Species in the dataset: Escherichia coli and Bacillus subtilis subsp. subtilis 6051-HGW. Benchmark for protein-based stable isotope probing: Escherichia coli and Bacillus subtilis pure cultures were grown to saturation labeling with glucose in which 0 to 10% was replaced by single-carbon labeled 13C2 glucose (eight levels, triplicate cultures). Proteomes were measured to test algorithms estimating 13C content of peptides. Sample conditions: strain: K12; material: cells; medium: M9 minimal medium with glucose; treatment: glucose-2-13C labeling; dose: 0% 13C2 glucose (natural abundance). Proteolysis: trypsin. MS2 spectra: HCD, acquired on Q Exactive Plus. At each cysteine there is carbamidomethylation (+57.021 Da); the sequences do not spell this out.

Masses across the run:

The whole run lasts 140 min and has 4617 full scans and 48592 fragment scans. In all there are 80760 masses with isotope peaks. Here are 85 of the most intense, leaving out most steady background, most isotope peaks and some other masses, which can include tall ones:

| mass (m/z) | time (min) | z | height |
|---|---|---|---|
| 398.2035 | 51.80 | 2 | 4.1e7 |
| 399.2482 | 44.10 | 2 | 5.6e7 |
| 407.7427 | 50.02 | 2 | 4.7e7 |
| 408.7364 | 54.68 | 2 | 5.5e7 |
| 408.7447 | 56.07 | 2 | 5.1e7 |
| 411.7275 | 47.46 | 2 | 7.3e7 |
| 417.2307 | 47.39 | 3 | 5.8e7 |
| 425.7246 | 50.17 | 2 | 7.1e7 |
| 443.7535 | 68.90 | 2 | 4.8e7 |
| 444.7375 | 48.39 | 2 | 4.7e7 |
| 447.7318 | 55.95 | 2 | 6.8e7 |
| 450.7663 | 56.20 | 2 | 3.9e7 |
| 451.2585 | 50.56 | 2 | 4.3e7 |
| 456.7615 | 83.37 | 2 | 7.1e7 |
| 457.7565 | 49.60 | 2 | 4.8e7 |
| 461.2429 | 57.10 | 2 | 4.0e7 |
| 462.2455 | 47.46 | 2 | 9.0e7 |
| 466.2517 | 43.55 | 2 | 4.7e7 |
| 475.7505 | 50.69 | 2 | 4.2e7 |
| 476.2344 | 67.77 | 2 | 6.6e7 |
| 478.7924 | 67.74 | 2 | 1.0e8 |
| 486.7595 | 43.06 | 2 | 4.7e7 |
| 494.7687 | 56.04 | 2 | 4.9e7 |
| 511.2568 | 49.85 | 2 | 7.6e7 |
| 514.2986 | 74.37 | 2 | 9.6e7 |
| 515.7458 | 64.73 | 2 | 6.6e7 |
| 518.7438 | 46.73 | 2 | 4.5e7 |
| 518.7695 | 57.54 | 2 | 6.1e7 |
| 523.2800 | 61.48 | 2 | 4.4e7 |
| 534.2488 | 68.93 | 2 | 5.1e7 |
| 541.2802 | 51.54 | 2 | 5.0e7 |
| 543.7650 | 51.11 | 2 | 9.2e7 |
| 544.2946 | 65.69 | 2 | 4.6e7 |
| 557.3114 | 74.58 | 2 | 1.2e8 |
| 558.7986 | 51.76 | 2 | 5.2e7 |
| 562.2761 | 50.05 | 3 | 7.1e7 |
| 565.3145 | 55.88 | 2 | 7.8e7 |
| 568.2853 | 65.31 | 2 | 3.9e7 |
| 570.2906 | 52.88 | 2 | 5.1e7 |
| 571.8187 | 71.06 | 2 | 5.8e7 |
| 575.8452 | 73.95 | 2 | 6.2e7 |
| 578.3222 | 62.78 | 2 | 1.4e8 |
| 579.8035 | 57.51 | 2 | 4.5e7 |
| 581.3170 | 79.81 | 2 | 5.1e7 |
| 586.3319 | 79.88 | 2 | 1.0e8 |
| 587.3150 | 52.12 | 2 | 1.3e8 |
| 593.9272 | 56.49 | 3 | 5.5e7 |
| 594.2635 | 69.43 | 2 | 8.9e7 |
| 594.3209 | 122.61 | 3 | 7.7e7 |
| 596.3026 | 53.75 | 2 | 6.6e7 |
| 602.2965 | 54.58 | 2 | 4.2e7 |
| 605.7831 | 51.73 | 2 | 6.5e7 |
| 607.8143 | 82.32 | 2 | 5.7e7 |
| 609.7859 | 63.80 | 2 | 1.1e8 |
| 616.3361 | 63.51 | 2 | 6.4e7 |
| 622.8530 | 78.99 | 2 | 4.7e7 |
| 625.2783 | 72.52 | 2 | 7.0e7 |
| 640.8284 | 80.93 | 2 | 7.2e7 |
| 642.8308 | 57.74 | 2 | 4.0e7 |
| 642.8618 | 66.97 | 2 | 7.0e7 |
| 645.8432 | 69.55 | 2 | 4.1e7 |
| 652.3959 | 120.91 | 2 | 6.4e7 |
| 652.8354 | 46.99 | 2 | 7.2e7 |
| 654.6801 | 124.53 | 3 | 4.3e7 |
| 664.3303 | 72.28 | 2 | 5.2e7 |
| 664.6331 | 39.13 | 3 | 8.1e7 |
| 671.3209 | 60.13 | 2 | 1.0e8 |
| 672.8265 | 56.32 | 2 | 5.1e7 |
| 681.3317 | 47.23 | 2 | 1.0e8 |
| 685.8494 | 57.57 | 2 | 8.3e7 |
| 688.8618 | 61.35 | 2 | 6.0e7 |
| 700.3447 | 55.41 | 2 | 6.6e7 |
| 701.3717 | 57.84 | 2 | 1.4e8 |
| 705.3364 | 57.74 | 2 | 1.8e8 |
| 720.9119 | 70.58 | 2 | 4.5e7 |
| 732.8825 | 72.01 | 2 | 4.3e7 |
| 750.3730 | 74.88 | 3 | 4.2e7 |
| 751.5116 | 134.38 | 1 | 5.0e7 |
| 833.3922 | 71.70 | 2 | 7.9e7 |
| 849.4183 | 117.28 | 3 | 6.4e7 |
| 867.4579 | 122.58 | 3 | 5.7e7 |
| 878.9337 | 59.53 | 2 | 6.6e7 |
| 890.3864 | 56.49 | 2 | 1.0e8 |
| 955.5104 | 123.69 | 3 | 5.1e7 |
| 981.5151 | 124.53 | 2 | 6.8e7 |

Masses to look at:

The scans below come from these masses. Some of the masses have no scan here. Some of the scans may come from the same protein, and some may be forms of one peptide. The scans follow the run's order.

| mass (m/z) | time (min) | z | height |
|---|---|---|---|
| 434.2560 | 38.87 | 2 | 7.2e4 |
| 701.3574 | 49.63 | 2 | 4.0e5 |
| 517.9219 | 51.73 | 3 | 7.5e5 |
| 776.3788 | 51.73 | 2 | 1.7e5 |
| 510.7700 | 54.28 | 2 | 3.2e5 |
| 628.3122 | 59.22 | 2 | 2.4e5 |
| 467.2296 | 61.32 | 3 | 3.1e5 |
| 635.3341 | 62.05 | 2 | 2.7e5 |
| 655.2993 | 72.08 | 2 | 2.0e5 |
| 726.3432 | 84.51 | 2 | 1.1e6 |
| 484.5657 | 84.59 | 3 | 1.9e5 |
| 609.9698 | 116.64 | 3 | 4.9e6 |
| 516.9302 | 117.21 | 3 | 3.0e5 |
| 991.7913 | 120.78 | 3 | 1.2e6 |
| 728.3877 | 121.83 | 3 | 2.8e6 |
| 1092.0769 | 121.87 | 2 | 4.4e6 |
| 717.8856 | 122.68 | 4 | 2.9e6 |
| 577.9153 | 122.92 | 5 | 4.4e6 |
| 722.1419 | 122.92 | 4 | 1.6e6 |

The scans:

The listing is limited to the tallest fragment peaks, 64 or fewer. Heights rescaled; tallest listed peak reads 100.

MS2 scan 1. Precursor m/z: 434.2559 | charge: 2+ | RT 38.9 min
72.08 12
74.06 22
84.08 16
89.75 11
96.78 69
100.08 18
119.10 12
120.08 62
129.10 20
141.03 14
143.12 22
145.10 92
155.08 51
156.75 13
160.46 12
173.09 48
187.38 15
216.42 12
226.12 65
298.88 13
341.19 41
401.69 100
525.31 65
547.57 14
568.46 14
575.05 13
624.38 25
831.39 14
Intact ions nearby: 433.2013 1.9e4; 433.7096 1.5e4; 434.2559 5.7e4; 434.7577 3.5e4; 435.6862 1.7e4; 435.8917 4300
Proposed sequence: ATAVAIHGK
Confidence: 0.99
From: High-affinity zinc uptake system protein ZnuA (znuA, P39172)
Matched peaks: 145.10: a2, 226.12: b3-H2O, 525.31: y5, 155.08: b2-H2O, 173.09: b2, 341.19: y3, 624.38: y6, 74.06: imm T, 129.10: y1-H2O, 84.08: imm K-NH3, 72.08: imm V

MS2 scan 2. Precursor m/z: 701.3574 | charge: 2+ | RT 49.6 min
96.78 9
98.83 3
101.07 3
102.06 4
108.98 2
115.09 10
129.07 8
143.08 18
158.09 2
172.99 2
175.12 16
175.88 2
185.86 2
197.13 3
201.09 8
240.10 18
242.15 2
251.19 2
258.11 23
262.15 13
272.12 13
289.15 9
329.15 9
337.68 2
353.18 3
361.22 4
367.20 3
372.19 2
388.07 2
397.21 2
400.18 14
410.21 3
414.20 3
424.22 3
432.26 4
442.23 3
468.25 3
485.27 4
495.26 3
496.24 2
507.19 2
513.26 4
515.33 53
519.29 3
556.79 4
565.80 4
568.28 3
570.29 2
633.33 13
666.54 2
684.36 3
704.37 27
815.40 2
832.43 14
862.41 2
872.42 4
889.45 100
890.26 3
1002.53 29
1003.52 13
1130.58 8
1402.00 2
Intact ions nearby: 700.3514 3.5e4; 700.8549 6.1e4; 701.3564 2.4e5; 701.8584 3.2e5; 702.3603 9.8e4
Proposed sequence: AAEQLGQANSAVSR
Confidence: 0.99
From: Uncharacterized HTH-type transcriptional regulator YafC (yafC, P30864)
Matched peaks: 889.45: y9, 1002.53: y10, 704.37: y7, 258.11: internal-EQ, 240.10: internal-EQ-H2O, 143.08: b2, 175.12: y1, 832.43: y8, 400.18: b4, 262.15: y2, 272.12: b3, 633.33: y6, 115.09: a2, 329.15: internal-AEQ, 201.09: internal-AE, 1130.58: y11, 361.22: y3, 513.26: b5, 485.27: a5, 556.79: y11-H2O 2+, 872.42: y9-NH3, 432.26: y4, 102.06: imm E, 565.80: y11 2+, 101.07: imm Q, 519.29: y5, 495.26: b5-H2O, 815.40: y8-NH3, 158.09: y1-NH3, 570.29: b6, 496.24: b5-NH3, 242.15: internal-QL, 372.19: a4

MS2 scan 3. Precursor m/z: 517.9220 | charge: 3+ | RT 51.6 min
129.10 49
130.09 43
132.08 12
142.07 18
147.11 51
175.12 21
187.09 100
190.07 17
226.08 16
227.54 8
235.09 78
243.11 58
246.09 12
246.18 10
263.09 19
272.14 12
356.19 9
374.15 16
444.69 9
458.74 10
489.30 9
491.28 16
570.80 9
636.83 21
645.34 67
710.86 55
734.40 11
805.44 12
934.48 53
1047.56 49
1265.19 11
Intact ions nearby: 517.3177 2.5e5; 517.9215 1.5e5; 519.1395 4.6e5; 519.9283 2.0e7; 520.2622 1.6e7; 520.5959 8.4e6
Proposed sequence: MMNQIEADKSGTVK
Confidence: 0.99
From: Biotin carboxyl carrier protein of acetyl-CoA carboxylase (accB, P0ABE0)
Matched peaks: 235.09: a2, 645.34: y12 2+, 243.11: internal-NQ, 710.86: y13 2+, 934.48: y9, 147.11: y1, 129.10: y1-H2O, 1047.56: y10, 130.09: y1-NH3, 636.83: y12-NH3 2+, 263.09: b2, 374.15: internal-MNQ, 491.28: y5, 805.44: y8, 246.09: internal-MN, 734.40: y7, 458.74: y9-H2O 2+, 246.18: y2, 356.19: internal-NQI

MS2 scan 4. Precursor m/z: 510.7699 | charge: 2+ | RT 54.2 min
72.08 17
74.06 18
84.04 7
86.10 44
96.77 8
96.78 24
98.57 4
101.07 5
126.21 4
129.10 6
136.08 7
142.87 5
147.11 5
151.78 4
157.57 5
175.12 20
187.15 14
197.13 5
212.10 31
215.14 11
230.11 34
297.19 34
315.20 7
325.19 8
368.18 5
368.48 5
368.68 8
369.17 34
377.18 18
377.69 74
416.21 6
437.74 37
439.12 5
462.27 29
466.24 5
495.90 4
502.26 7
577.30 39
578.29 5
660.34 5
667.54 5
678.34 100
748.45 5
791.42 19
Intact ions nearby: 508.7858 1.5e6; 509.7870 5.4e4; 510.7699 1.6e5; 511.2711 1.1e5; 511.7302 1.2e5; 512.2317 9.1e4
Proposed sequence: AGTLTDSSLR
Confidence: 0.99
From: Uncharacterized HTH-type transcriptional regulator YafC (yafC, P30864)
Matched peaks: 678.34: y6, 86.10: imm L/I, 577.30: y5, 437.74: y8-H2O 2+, 230.11: b3, 212.10: b3-H2O, 462.27: y4, 175.12: y1, 791.42: y7, 74.06: imm T, 187.15: internal-TL-CO, 215.14: internal-TL, 325.19: b4-H2O, 502.26: precursor-NH3 2+, 660.34: y6-H2O, 466.24: y9-H2O 2+, 101.07: a2, 197.13: internal-TL-H2O

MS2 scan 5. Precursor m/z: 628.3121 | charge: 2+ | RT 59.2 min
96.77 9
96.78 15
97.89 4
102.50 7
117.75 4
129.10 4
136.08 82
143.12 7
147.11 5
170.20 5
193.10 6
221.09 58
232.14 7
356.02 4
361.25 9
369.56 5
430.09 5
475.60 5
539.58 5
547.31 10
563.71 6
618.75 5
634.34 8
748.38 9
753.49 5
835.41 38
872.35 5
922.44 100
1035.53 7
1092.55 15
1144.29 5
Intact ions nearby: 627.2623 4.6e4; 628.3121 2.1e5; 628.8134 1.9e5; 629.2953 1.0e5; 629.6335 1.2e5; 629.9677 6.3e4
Proposed sequence: YGLSSNSGETLK
Confidence: 0.99
From: Uncharacterized HTH-type transcriptional regulator YafC (yafC, P30864)
Matched peaks: 922.44: y9, 136.08: imm Y, 221.09: b2, 835.41: y8, 1092.55: y11, 547.31: y5, 748.38: y7, 361.25: y3, 634.34: y6, 1035.53: y10, 193.10: a2, 147.11: y1, 129.10: y1-H2O

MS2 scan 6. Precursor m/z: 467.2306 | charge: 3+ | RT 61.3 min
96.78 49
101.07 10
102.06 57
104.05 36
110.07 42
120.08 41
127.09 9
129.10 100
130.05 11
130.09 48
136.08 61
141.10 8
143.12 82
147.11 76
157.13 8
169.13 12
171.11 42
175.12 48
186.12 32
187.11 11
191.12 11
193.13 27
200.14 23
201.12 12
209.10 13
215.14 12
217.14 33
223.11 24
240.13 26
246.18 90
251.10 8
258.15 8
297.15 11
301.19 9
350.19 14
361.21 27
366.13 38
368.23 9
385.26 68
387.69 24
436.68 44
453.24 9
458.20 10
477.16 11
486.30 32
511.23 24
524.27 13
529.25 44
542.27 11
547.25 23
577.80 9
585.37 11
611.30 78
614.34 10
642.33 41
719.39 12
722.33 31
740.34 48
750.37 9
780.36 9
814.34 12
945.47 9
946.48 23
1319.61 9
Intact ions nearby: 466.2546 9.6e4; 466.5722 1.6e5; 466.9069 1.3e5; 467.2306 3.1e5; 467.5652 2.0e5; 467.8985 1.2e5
Proposed sequence: EKMTGLESYDVK
Confidence: 0.99
From: Protein GnsB (gnsB, P77695) (or a close relative)
Matched peaks: 129.10: y1-H2O, 246.18: y2, 143.12: internal-GL-CO, 611.30: y5, 147.11: y1, 136.08: imm Y, 102.06: a1, 130.09: y1-NH3, 529.25: b5-H2O, 171.11: internal-GL, 642.33: b6-H2O, 366.13: internal-SYD, 104.05: imm M, 722.33: y6-H2O, 361.21: y3, 240.13: b2-H2O, 223.11: internal-SY-CO, 547.25: b5, 524.27: y4, 258.15: b2, 251.10: internal-SY

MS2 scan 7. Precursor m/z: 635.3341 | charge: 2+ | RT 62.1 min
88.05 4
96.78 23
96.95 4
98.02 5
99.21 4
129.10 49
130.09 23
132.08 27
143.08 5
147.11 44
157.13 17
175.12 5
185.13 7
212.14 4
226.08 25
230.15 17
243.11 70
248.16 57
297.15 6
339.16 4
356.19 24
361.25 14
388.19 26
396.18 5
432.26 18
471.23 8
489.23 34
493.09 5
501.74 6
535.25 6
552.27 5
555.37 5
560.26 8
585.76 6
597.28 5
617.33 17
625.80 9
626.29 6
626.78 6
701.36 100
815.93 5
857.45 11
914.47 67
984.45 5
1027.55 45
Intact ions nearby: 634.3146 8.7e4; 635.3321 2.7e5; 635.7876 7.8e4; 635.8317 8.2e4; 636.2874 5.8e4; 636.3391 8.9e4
Proposed sequence: NQLGGVPGDVASR
Confidence: 0.90
From: Ferric citrate uptake sigma factor regulator FecR (fecR, P23485)
Matched peaks: 701.36: y7, 243.11: b2, 914.47: y10, 1027.55: y11, 226.08: b2-NH3, 356.19: b3, 432.26: y4, 857.45: y9, 175.12: y1, 396.18: b4-NH3, 552.27: b6-NH3, 339.16: b3-NH3

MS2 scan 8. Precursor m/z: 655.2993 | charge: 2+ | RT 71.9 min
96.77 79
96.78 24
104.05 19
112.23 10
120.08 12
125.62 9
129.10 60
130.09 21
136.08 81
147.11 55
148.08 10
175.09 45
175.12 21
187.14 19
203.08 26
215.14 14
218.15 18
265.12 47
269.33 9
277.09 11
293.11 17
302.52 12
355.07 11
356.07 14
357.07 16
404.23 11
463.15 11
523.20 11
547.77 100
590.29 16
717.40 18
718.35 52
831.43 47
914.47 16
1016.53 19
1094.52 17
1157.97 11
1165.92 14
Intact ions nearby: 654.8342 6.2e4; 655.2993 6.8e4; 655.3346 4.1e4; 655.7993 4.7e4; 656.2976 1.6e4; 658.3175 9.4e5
Proposed sequence: MAEM[Oxidation]IQADWAK
Confidence: 0.99
From: Dipeptide-binding protein (dppA, P23847)
Matched peaks: 129.10: y1-H2O, 147.11: y1, 718.35: y6, 831.43: y7, 175.09: a2, 203.08: b2, 130.09: y1-NH3, 104.05: imm M, 218.15: y2, 590.29: y5, 914.47: y8-CH4SO, 404.23: y3

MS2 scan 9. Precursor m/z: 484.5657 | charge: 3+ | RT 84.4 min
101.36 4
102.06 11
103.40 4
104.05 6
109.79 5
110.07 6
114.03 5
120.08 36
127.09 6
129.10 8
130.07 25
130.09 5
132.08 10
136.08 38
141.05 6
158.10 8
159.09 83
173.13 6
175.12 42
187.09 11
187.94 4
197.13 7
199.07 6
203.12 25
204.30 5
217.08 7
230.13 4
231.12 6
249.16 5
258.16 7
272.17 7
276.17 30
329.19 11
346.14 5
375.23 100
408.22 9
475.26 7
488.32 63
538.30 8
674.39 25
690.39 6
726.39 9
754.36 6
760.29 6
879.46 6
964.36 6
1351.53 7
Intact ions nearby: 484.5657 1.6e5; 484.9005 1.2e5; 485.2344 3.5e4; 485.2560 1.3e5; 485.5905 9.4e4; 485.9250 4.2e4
Proposed sequence: MVDTSDEWIVTR
Confidence: 0.99
From: Beta-ketoacyl-[acyl-carrier-protein] synthase III (fabH, P0A6R2)
Matched peaks: 375.23: y3, 159.09: imm W, 488.32: y4, 175.12: y1, 276.17: y2, 674.39: y5, 203.12: a2, 329.19: y5-NH3 2+, 102.06: imm E, 217.08: internal-DT, 760.29: b7-H2O, 104.05: imm M, 231.12: b2, 964.36: b8, 199.07: internal-DT-H2O, 346.14: b3

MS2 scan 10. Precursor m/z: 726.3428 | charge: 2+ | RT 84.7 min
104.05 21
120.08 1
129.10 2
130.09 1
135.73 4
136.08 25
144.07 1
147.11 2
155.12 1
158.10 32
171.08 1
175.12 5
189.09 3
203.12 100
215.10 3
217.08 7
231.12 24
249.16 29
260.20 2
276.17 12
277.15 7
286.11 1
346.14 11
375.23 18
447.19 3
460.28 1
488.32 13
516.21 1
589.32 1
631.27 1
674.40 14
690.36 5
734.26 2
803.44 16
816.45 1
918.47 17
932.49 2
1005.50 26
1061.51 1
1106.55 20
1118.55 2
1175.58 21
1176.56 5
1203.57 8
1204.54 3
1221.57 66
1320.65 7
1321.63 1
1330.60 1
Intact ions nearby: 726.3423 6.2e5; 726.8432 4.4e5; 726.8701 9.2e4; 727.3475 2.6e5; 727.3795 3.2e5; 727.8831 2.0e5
Same neutral mass as scan 9, in a different charge state and at about the same time. Shared peaks include scan 9's b2, b3, y1, y2, y3, y4 and y5.
Proposed sequence: MVDTSDEWIVTR
Confidence: 0.99
From: Beta-ketoacyl-[acyl-carrier-protein] synthase III (fabH, P0A6R2)
Matched peaks: 203.12: a2, 1221.57: y10, 1005.50: y8, 231.12: b2, 104.05: imm M, 1106.55: y9, 375.23: y3, 918.47: y7, 803.44: y6, 674.40: y5, 488.32: y4, 276.17: y2, 346.14: b3, 1203.57: y10-H2O, 217.08: internal-DT, 1320.65: y11, 175.12: y1, 447.19: b4, 215.10: internal-VD, 1204.54: y10-NH3, 189.09: internal-TS, 516.21: b5-H2O, 171.08: internal-TS-H2O

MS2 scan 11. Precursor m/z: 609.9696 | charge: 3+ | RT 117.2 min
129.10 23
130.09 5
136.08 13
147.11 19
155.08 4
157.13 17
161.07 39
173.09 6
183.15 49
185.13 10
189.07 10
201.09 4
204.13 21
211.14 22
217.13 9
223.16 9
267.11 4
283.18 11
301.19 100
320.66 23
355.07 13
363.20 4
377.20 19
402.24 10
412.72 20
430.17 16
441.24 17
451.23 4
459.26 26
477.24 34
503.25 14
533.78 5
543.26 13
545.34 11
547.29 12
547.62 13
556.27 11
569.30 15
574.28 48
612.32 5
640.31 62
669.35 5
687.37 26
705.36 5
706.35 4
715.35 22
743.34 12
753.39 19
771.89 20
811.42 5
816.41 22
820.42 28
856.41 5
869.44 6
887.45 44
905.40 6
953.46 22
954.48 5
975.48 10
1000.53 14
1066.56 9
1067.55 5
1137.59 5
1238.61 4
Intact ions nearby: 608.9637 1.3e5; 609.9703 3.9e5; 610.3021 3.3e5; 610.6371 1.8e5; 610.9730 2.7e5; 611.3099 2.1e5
Proposed sequence: no reliable match

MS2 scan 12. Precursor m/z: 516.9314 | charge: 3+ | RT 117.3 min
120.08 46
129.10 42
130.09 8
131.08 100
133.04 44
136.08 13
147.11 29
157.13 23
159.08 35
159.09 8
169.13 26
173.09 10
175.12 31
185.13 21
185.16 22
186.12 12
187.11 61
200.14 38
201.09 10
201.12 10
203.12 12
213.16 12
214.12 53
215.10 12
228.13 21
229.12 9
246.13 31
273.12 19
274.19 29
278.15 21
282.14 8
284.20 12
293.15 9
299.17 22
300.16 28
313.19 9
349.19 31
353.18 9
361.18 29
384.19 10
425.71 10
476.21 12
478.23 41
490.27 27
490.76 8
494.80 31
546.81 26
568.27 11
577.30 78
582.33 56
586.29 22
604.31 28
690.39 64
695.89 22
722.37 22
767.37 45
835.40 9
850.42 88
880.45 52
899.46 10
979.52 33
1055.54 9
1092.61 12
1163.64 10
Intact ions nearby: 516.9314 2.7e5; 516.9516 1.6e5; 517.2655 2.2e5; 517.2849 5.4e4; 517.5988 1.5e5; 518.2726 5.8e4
Proposed sequence: VNVGDTLCIVEAMK
Confidence: 0.99
From: Biotin carboxyl carrier protein of acetyl-CoA carboxylase (accB, P0ABE0)
Matched peaks: 850.42: y7, 577.30: y5, 690.39: y6, 214.12: b2, 133.04: imm C(cam), 129.10: y1-H2O, 478.23: y4, 349.19: y3, 147.11: y1, 300.16: internal-VEA, 586.29: b6, 278.15: y2, 186.12: a2, 568.27: b6-H2O, 425.71: y7 2+, 313.19: b3, 353.18: b4-NH3, 282.14: internal-VEA-H2O, 130.09: y1-NH3

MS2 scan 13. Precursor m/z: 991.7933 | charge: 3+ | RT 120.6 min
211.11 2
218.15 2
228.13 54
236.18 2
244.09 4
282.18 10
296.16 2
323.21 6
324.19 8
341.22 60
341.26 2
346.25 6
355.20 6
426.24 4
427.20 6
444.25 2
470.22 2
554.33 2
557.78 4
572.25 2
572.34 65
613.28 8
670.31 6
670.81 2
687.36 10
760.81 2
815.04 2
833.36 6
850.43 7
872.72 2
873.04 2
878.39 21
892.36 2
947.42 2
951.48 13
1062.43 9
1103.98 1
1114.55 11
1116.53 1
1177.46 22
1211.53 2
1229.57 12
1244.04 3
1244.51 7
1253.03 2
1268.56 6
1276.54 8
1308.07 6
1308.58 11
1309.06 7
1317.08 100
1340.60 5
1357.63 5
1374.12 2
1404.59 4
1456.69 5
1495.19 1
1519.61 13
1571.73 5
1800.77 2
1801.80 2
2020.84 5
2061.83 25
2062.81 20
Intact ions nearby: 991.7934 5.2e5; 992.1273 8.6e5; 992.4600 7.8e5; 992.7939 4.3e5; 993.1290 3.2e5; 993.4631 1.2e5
Proposed sequence: NLIPPTMWGYNDDVQDYTYDPEKAK
Confidence: 0.99
From: Dipeptide-binding protein (dppA, P23847)
Matched peaks: 1317.08: y22 2+, 572.34: y5, 341.22: b3, 228.13: b2, 878.39: y22 3+, 951.48: y8, 1229.57: y10, 1308.58: y22-NH3 2+, 1114.55: y9, 687.36: y6, 324.19: b3-NH3, 613.28: internal-PPTMW, 850.43: y7, 323.21: b3-H2O, 1308.07: y22-H2O 2+, 1268.56: y21 2+, 355.20: internal-PEK, 346.25: y3, 670.31: y11-H2O 2+, 427.20: internal-PPTM, 1456.69: y12, 1340.60: y11-NH3, 1571.73: y13, 1357.63: y11, 557.78: y9 2+, 244.09: internal-QD, 426.24: internal-PEKA, 218.15: y2, 470.22: internal-DPEK, 211.11: b2-NH3, 554.33: y5-H2O, 296.16: internal-PPT, 670.81: y11-NH3 2+, 1211.53: y20-NH3 2+, 1103.98: y18 2+

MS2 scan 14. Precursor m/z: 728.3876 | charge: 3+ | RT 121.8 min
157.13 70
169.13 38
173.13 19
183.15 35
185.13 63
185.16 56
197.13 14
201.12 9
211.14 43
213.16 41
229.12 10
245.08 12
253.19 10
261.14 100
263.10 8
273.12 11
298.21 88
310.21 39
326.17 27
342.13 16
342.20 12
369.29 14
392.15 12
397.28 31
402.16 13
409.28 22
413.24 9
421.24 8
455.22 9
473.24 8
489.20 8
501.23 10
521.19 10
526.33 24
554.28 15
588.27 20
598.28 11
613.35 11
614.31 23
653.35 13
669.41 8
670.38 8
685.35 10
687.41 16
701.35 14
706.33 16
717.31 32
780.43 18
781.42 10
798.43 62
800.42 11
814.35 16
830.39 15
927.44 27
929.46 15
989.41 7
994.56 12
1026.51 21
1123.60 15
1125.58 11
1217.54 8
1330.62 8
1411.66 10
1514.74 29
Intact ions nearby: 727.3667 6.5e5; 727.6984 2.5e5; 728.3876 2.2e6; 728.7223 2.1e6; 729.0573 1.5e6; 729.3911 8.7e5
Proposed sequence: AILVESGQPVEFDEPLVVIE
Confidence: 0.99
From: Biotin carboxyl carrier protein of acetyl-CoA carboxylase (accB, P0ABE0)
Matched peaks: 261.14: y2, 298.21: b3, 157.13: a2, 185.13: b2, 798.43: b8, 185.16: internal-LV-CO, 211.14: internal-PL, 213.16: internal-LV, 310.21: internal-PLV, 169.13: internal-PV-CO, 183.15: internal-PL-CO, 717.31: internal-PVEFDE, 397.28: b4, 1514.74: b14, 326.17: internal-PVE, 526.33: b5, 409.28: internal-PLVV, 588.27: internal-PVEFD, 780.43: b8-H2O, 342.13: internal-DEP, 1123.60: b11, 369.29: a4, 197.13: internal-PV, 402.16: internal-ESGQ, 245.08: internal-DE, 994.56: b10, 342.20: y3-H2O, 392.15: internal-EFD, 273.12: internal-SGQ, 613.35: b6, 229.12: internal-VE, 521.19: internal-EFDE, 455.22: internal-DEPL, 201.12: internal-VE-CO, 489.20: internal-FDEP, 669.41: y6, 670.38: b7, 263.10: internal-FD

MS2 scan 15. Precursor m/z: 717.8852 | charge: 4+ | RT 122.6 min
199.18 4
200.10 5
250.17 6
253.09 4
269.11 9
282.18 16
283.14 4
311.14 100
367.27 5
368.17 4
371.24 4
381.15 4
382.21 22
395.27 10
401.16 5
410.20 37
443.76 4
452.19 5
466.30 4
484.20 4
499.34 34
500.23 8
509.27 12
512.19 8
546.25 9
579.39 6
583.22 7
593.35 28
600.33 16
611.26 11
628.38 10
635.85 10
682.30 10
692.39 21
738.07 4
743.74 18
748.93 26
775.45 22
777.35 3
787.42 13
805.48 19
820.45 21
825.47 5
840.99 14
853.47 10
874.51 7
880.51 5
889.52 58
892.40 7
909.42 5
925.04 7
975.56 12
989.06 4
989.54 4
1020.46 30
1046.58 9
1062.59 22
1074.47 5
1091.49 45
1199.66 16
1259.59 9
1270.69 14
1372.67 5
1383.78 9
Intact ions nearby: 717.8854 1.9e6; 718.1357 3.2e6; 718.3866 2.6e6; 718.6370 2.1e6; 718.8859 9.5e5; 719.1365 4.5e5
Proposed sequence: [Gln->pyro-Glu]-QAQVVMHDQAPALIIAHSTVFEPVRK
Confidence: 0.99
From: Dipeptide-binding protein (dppA, P23847)
Matched peaks: 311.14: b3, 889.52: y16 2+, 1091.49: b10, 410.20: b4, 499.34: y4, 1020.46: b9, 593.35: y16 3+, 748.93: y13 2+, 1062.59: y9, 382.21: a4, 775.45: y6, 692.39: y12 2+, 820.45: y22 3+, 805.48: y14 2+, 743.74: y20 3+, 600.33: y10 2+, 1199.66: y10, 282.18: internal-PAL, 1270.69: y11, 840.99: y15 2+, 787.42: y21 3+, 509.27: b5, 975.56: y8, 628.38: y5, 635.85: y11 2+, 395.27: internal-PALI, 853.47: y23 3+, 546.25: b10 2+, 1046.58: y19 2+, 1259.59: b12, 1383.78: y12, 269.11: internal-MH, 512.19: internal-MHDQ, 925.04: y17 2+, 874.51: y7, 892.40: b8, 250.17: y4 2+, 579.39: internal-PALIIA, 200.10: internal-AQ, 880.51: y16-H2O 2+, 1074.47: b10-NH3, 452.19: internal-HDQA, 1372.67: b13, 381.15: internal-HDQ, 283.14: a3, 253.09: internal-HD, 368.17: internal-VMH

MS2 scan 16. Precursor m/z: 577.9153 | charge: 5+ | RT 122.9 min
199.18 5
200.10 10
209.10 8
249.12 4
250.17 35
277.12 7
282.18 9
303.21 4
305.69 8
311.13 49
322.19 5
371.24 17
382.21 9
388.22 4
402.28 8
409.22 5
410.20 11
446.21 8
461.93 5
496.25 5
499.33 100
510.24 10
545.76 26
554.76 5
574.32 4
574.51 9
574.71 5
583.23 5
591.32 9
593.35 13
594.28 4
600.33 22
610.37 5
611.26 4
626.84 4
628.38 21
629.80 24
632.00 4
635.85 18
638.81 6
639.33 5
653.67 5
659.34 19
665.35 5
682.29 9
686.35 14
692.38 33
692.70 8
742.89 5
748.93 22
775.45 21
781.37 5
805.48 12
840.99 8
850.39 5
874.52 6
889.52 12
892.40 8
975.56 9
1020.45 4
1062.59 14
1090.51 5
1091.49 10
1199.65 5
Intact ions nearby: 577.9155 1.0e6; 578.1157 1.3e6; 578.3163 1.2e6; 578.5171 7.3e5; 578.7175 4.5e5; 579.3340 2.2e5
Against scan 15, this peptide measures about 17.03 Da heavier. The peaks in common include that scan's y10 2+, y11 2+, y12 2+, y13 2+, y14 2+, y15 2+, y16 2+ and y16 3+. Moved by the same mass, divided by the ion's charge: that scan's b10 2+ to 554.76.
Proposed sequence: QAQVVMHDQAPALIIAHSTVFEPVRK
Confidence: 0.99
From: Dipeptide-binding protein (dppA, P23847)
Matched peaks: 499.33: y4, 311.13: b3-NH3, 250.17: y4 2+, 692.38: y12 2+, 545.76: b10-H2O 2+, 629.80: b12-H2O 2+, 748.93: y13 2+, 600.33: y10 2+, 628.38: y5, 775.45: y6, 635.85: y11 2+, 686.35: b13-H2O 2+, 1062.59: y9, 593.35: y16 3+, 805.48: y14 2+, 889.52: y16 2+, 410.20: b4-NH3, 200.10: b2, 510.24: b9-H2O 2+, 1091.49: b10-NH3, 282.18: internal-PAL, 975.56: y8, 574.51: precursor-NH3 5+, 591.32: y10-H2O 2+, 209.10: internal-AH, 446.21: b8-H2O 2+, 402.28: y3, 305.69: y5-H2O 2+, 840.99: y15 2+, 892.40: b8-NH3, 277.12: internal-FE, 638.81: b12 2+, 874.52: y7, 409.22: b4-H2O, 1090.51: b10-H2O, 742.89: b14-H2O 2+, 1199.65: y10, 574.71: precursor-NH3 5+ iso1, 610.37: y5-H2O, 639.33: b6-H2O, 322.19: internal-IAH, 554.76: b10 2+, 461.93: y12 3+, 303.21: y2, 388.22: y6 2+, 249.12: internal-FE-CO, 626.84: y11-H2O 2+, 574.32: precursor-H2O 5+, 1020.45: b9-NH3

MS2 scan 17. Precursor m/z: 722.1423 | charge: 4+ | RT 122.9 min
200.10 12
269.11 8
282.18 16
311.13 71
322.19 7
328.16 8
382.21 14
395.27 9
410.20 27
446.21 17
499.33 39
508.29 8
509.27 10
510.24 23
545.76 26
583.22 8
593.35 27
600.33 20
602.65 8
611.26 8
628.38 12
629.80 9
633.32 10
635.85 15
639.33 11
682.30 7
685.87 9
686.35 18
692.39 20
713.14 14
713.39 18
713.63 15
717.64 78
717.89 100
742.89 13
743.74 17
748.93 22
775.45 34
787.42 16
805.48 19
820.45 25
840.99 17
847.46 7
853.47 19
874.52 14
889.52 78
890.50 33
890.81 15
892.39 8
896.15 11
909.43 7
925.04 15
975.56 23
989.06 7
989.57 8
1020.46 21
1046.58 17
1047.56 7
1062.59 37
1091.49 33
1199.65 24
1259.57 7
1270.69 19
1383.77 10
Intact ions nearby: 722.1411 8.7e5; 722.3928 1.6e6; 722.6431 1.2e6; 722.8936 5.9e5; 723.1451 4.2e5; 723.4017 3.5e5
The same neutral mass as scan 16, at another charge and at about the same time. The peaks in common include scan 16's y10 2+, y11 2+, y12 2+, y13 2+, y14 2+, y15 2+, y16 2+ and y16 3+.
Proposed sequence: QAQVVMHDQAPALIIAHSTVFEPVRK
Confidence: 0.99
From: Dipeptide-binding protein (dppA, P23847)
Matched peaks: 717.89: precursor-NH3 4+, 717.64: precursor-H2O 4+, 889.52: y16 2+, 311.13: b3-NH3, 499.33: y4, 1062.59: y9, 775.45: y6, 1091.49: b10-NH3, 593.35: y16 3+, 410.20: b4-NH3, 545.76: b10-H2O 2+, 820.45: y22 3+, 1199.65: y10, 510.24: b9-H2O 2+, 975.56: y8, 748.93: y13 2+, 1020.46: b9-NH3, 600.33: y10 2+, 692.39: y12 2+, 1270.69: y11, 853.47: y23 3+, 805.48: y14 2+, 686.35: b13-H2O 2+, 1046.58: y19 2+, 446.21: b8-H2O 2+, 743.74: y20 3+, 840.99: y15 2+, 787.42: y21 3+, 282.18: internal-PAL, 635.85: y11 2+, 925.04: y17 2+, 874.52: y7, 742.89: b14-H2O 2+, 200.10: b2, 628.38: y5, 639.33: b6-H2O, 896.15: y24 3+, 1383.77: y12, 509.27: b5-NH3, 629.80: b12-H2O 2+, 395.27: internal-PALI, 269.11: internal-MH, 892.39: b8-NH3, 508.29: b5-H2O, 328.16: b3, 909.43: b8, 322.19: internal-IAH

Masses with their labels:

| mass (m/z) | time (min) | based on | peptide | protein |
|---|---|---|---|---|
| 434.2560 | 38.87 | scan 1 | ATAVAIHGK | znuA |
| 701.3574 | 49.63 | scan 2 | AAEQLGQANSAVSR | yafC |
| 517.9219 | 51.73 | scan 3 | MMNQIEADKSGTVK | accB |
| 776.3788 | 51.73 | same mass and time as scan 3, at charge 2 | MMNQIEADKSGTVK | accB |
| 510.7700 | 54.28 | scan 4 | AGTLTDSSLR | yafC |
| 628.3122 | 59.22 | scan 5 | YGLSSNSGETLK | yafC |
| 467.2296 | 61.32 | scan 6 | EKMTGLESYDVK | gnsB (or a close relative) |
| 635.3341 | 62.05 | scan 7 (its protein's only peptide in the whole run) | NQLGGVPGDVASR | fecR (rests on one peptide) |
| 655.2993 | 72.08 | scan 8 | MAEM[Oxidation]IQADWAK | dppA |
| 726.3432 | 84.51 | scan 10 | MVDTSDEWIVTR | fabH |
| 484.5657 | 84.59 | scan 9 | MVDTSDEWIVTR | fabH |
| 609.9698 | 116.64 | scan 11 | unknown | - |
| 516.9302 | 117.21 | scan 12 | VNVGDTLCIVEAMK | accB |
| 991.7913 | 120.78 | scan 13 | NLIPPTMWGYNDDVQDYTYDPEKAK | dppA |
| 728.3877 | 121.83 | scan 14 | AILVESGQPVEFDEPLVVIE | accB |
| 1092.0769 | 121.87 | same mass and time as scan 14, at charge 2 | AILVESGQPVEFDEPLVVIE | accB |
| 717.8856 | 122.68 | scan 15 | [Gln->pyro-Glu]-QAQVVMHDQAPALIIAHSTVFEPVRK | dppA |
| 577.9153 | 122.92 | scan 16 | QAQVVMHDQAPALIIAHSTVFEPVRK | dppA |
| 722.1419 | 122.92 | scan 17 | QAQVVMHDQAPALIIAHSTVFEPVRK | dppA |

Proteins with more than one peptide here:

- Scans 2, 4 and 5: 3 peptides of Uncharacterized HTH-type transcriptional regulator YafC (yafC, P30864). These scans cover residues 23-36, 146-155 and 216-227 of its 304 residues.
- Scans 3, 12 and 14: 3 peptides of Biotin carboxyl carrier protein of acetyl-CoA carboxylase (accB, P0ABE0). These scans cover residues 109-156 of its 156 residues.
- Scans 8, 13, 15, 16 and 17: 3 peptides of Dipeptide-binding protein (dppA, P23847). These scans cover residues 336-360, 392-402 and 489-514 of its 535 residues.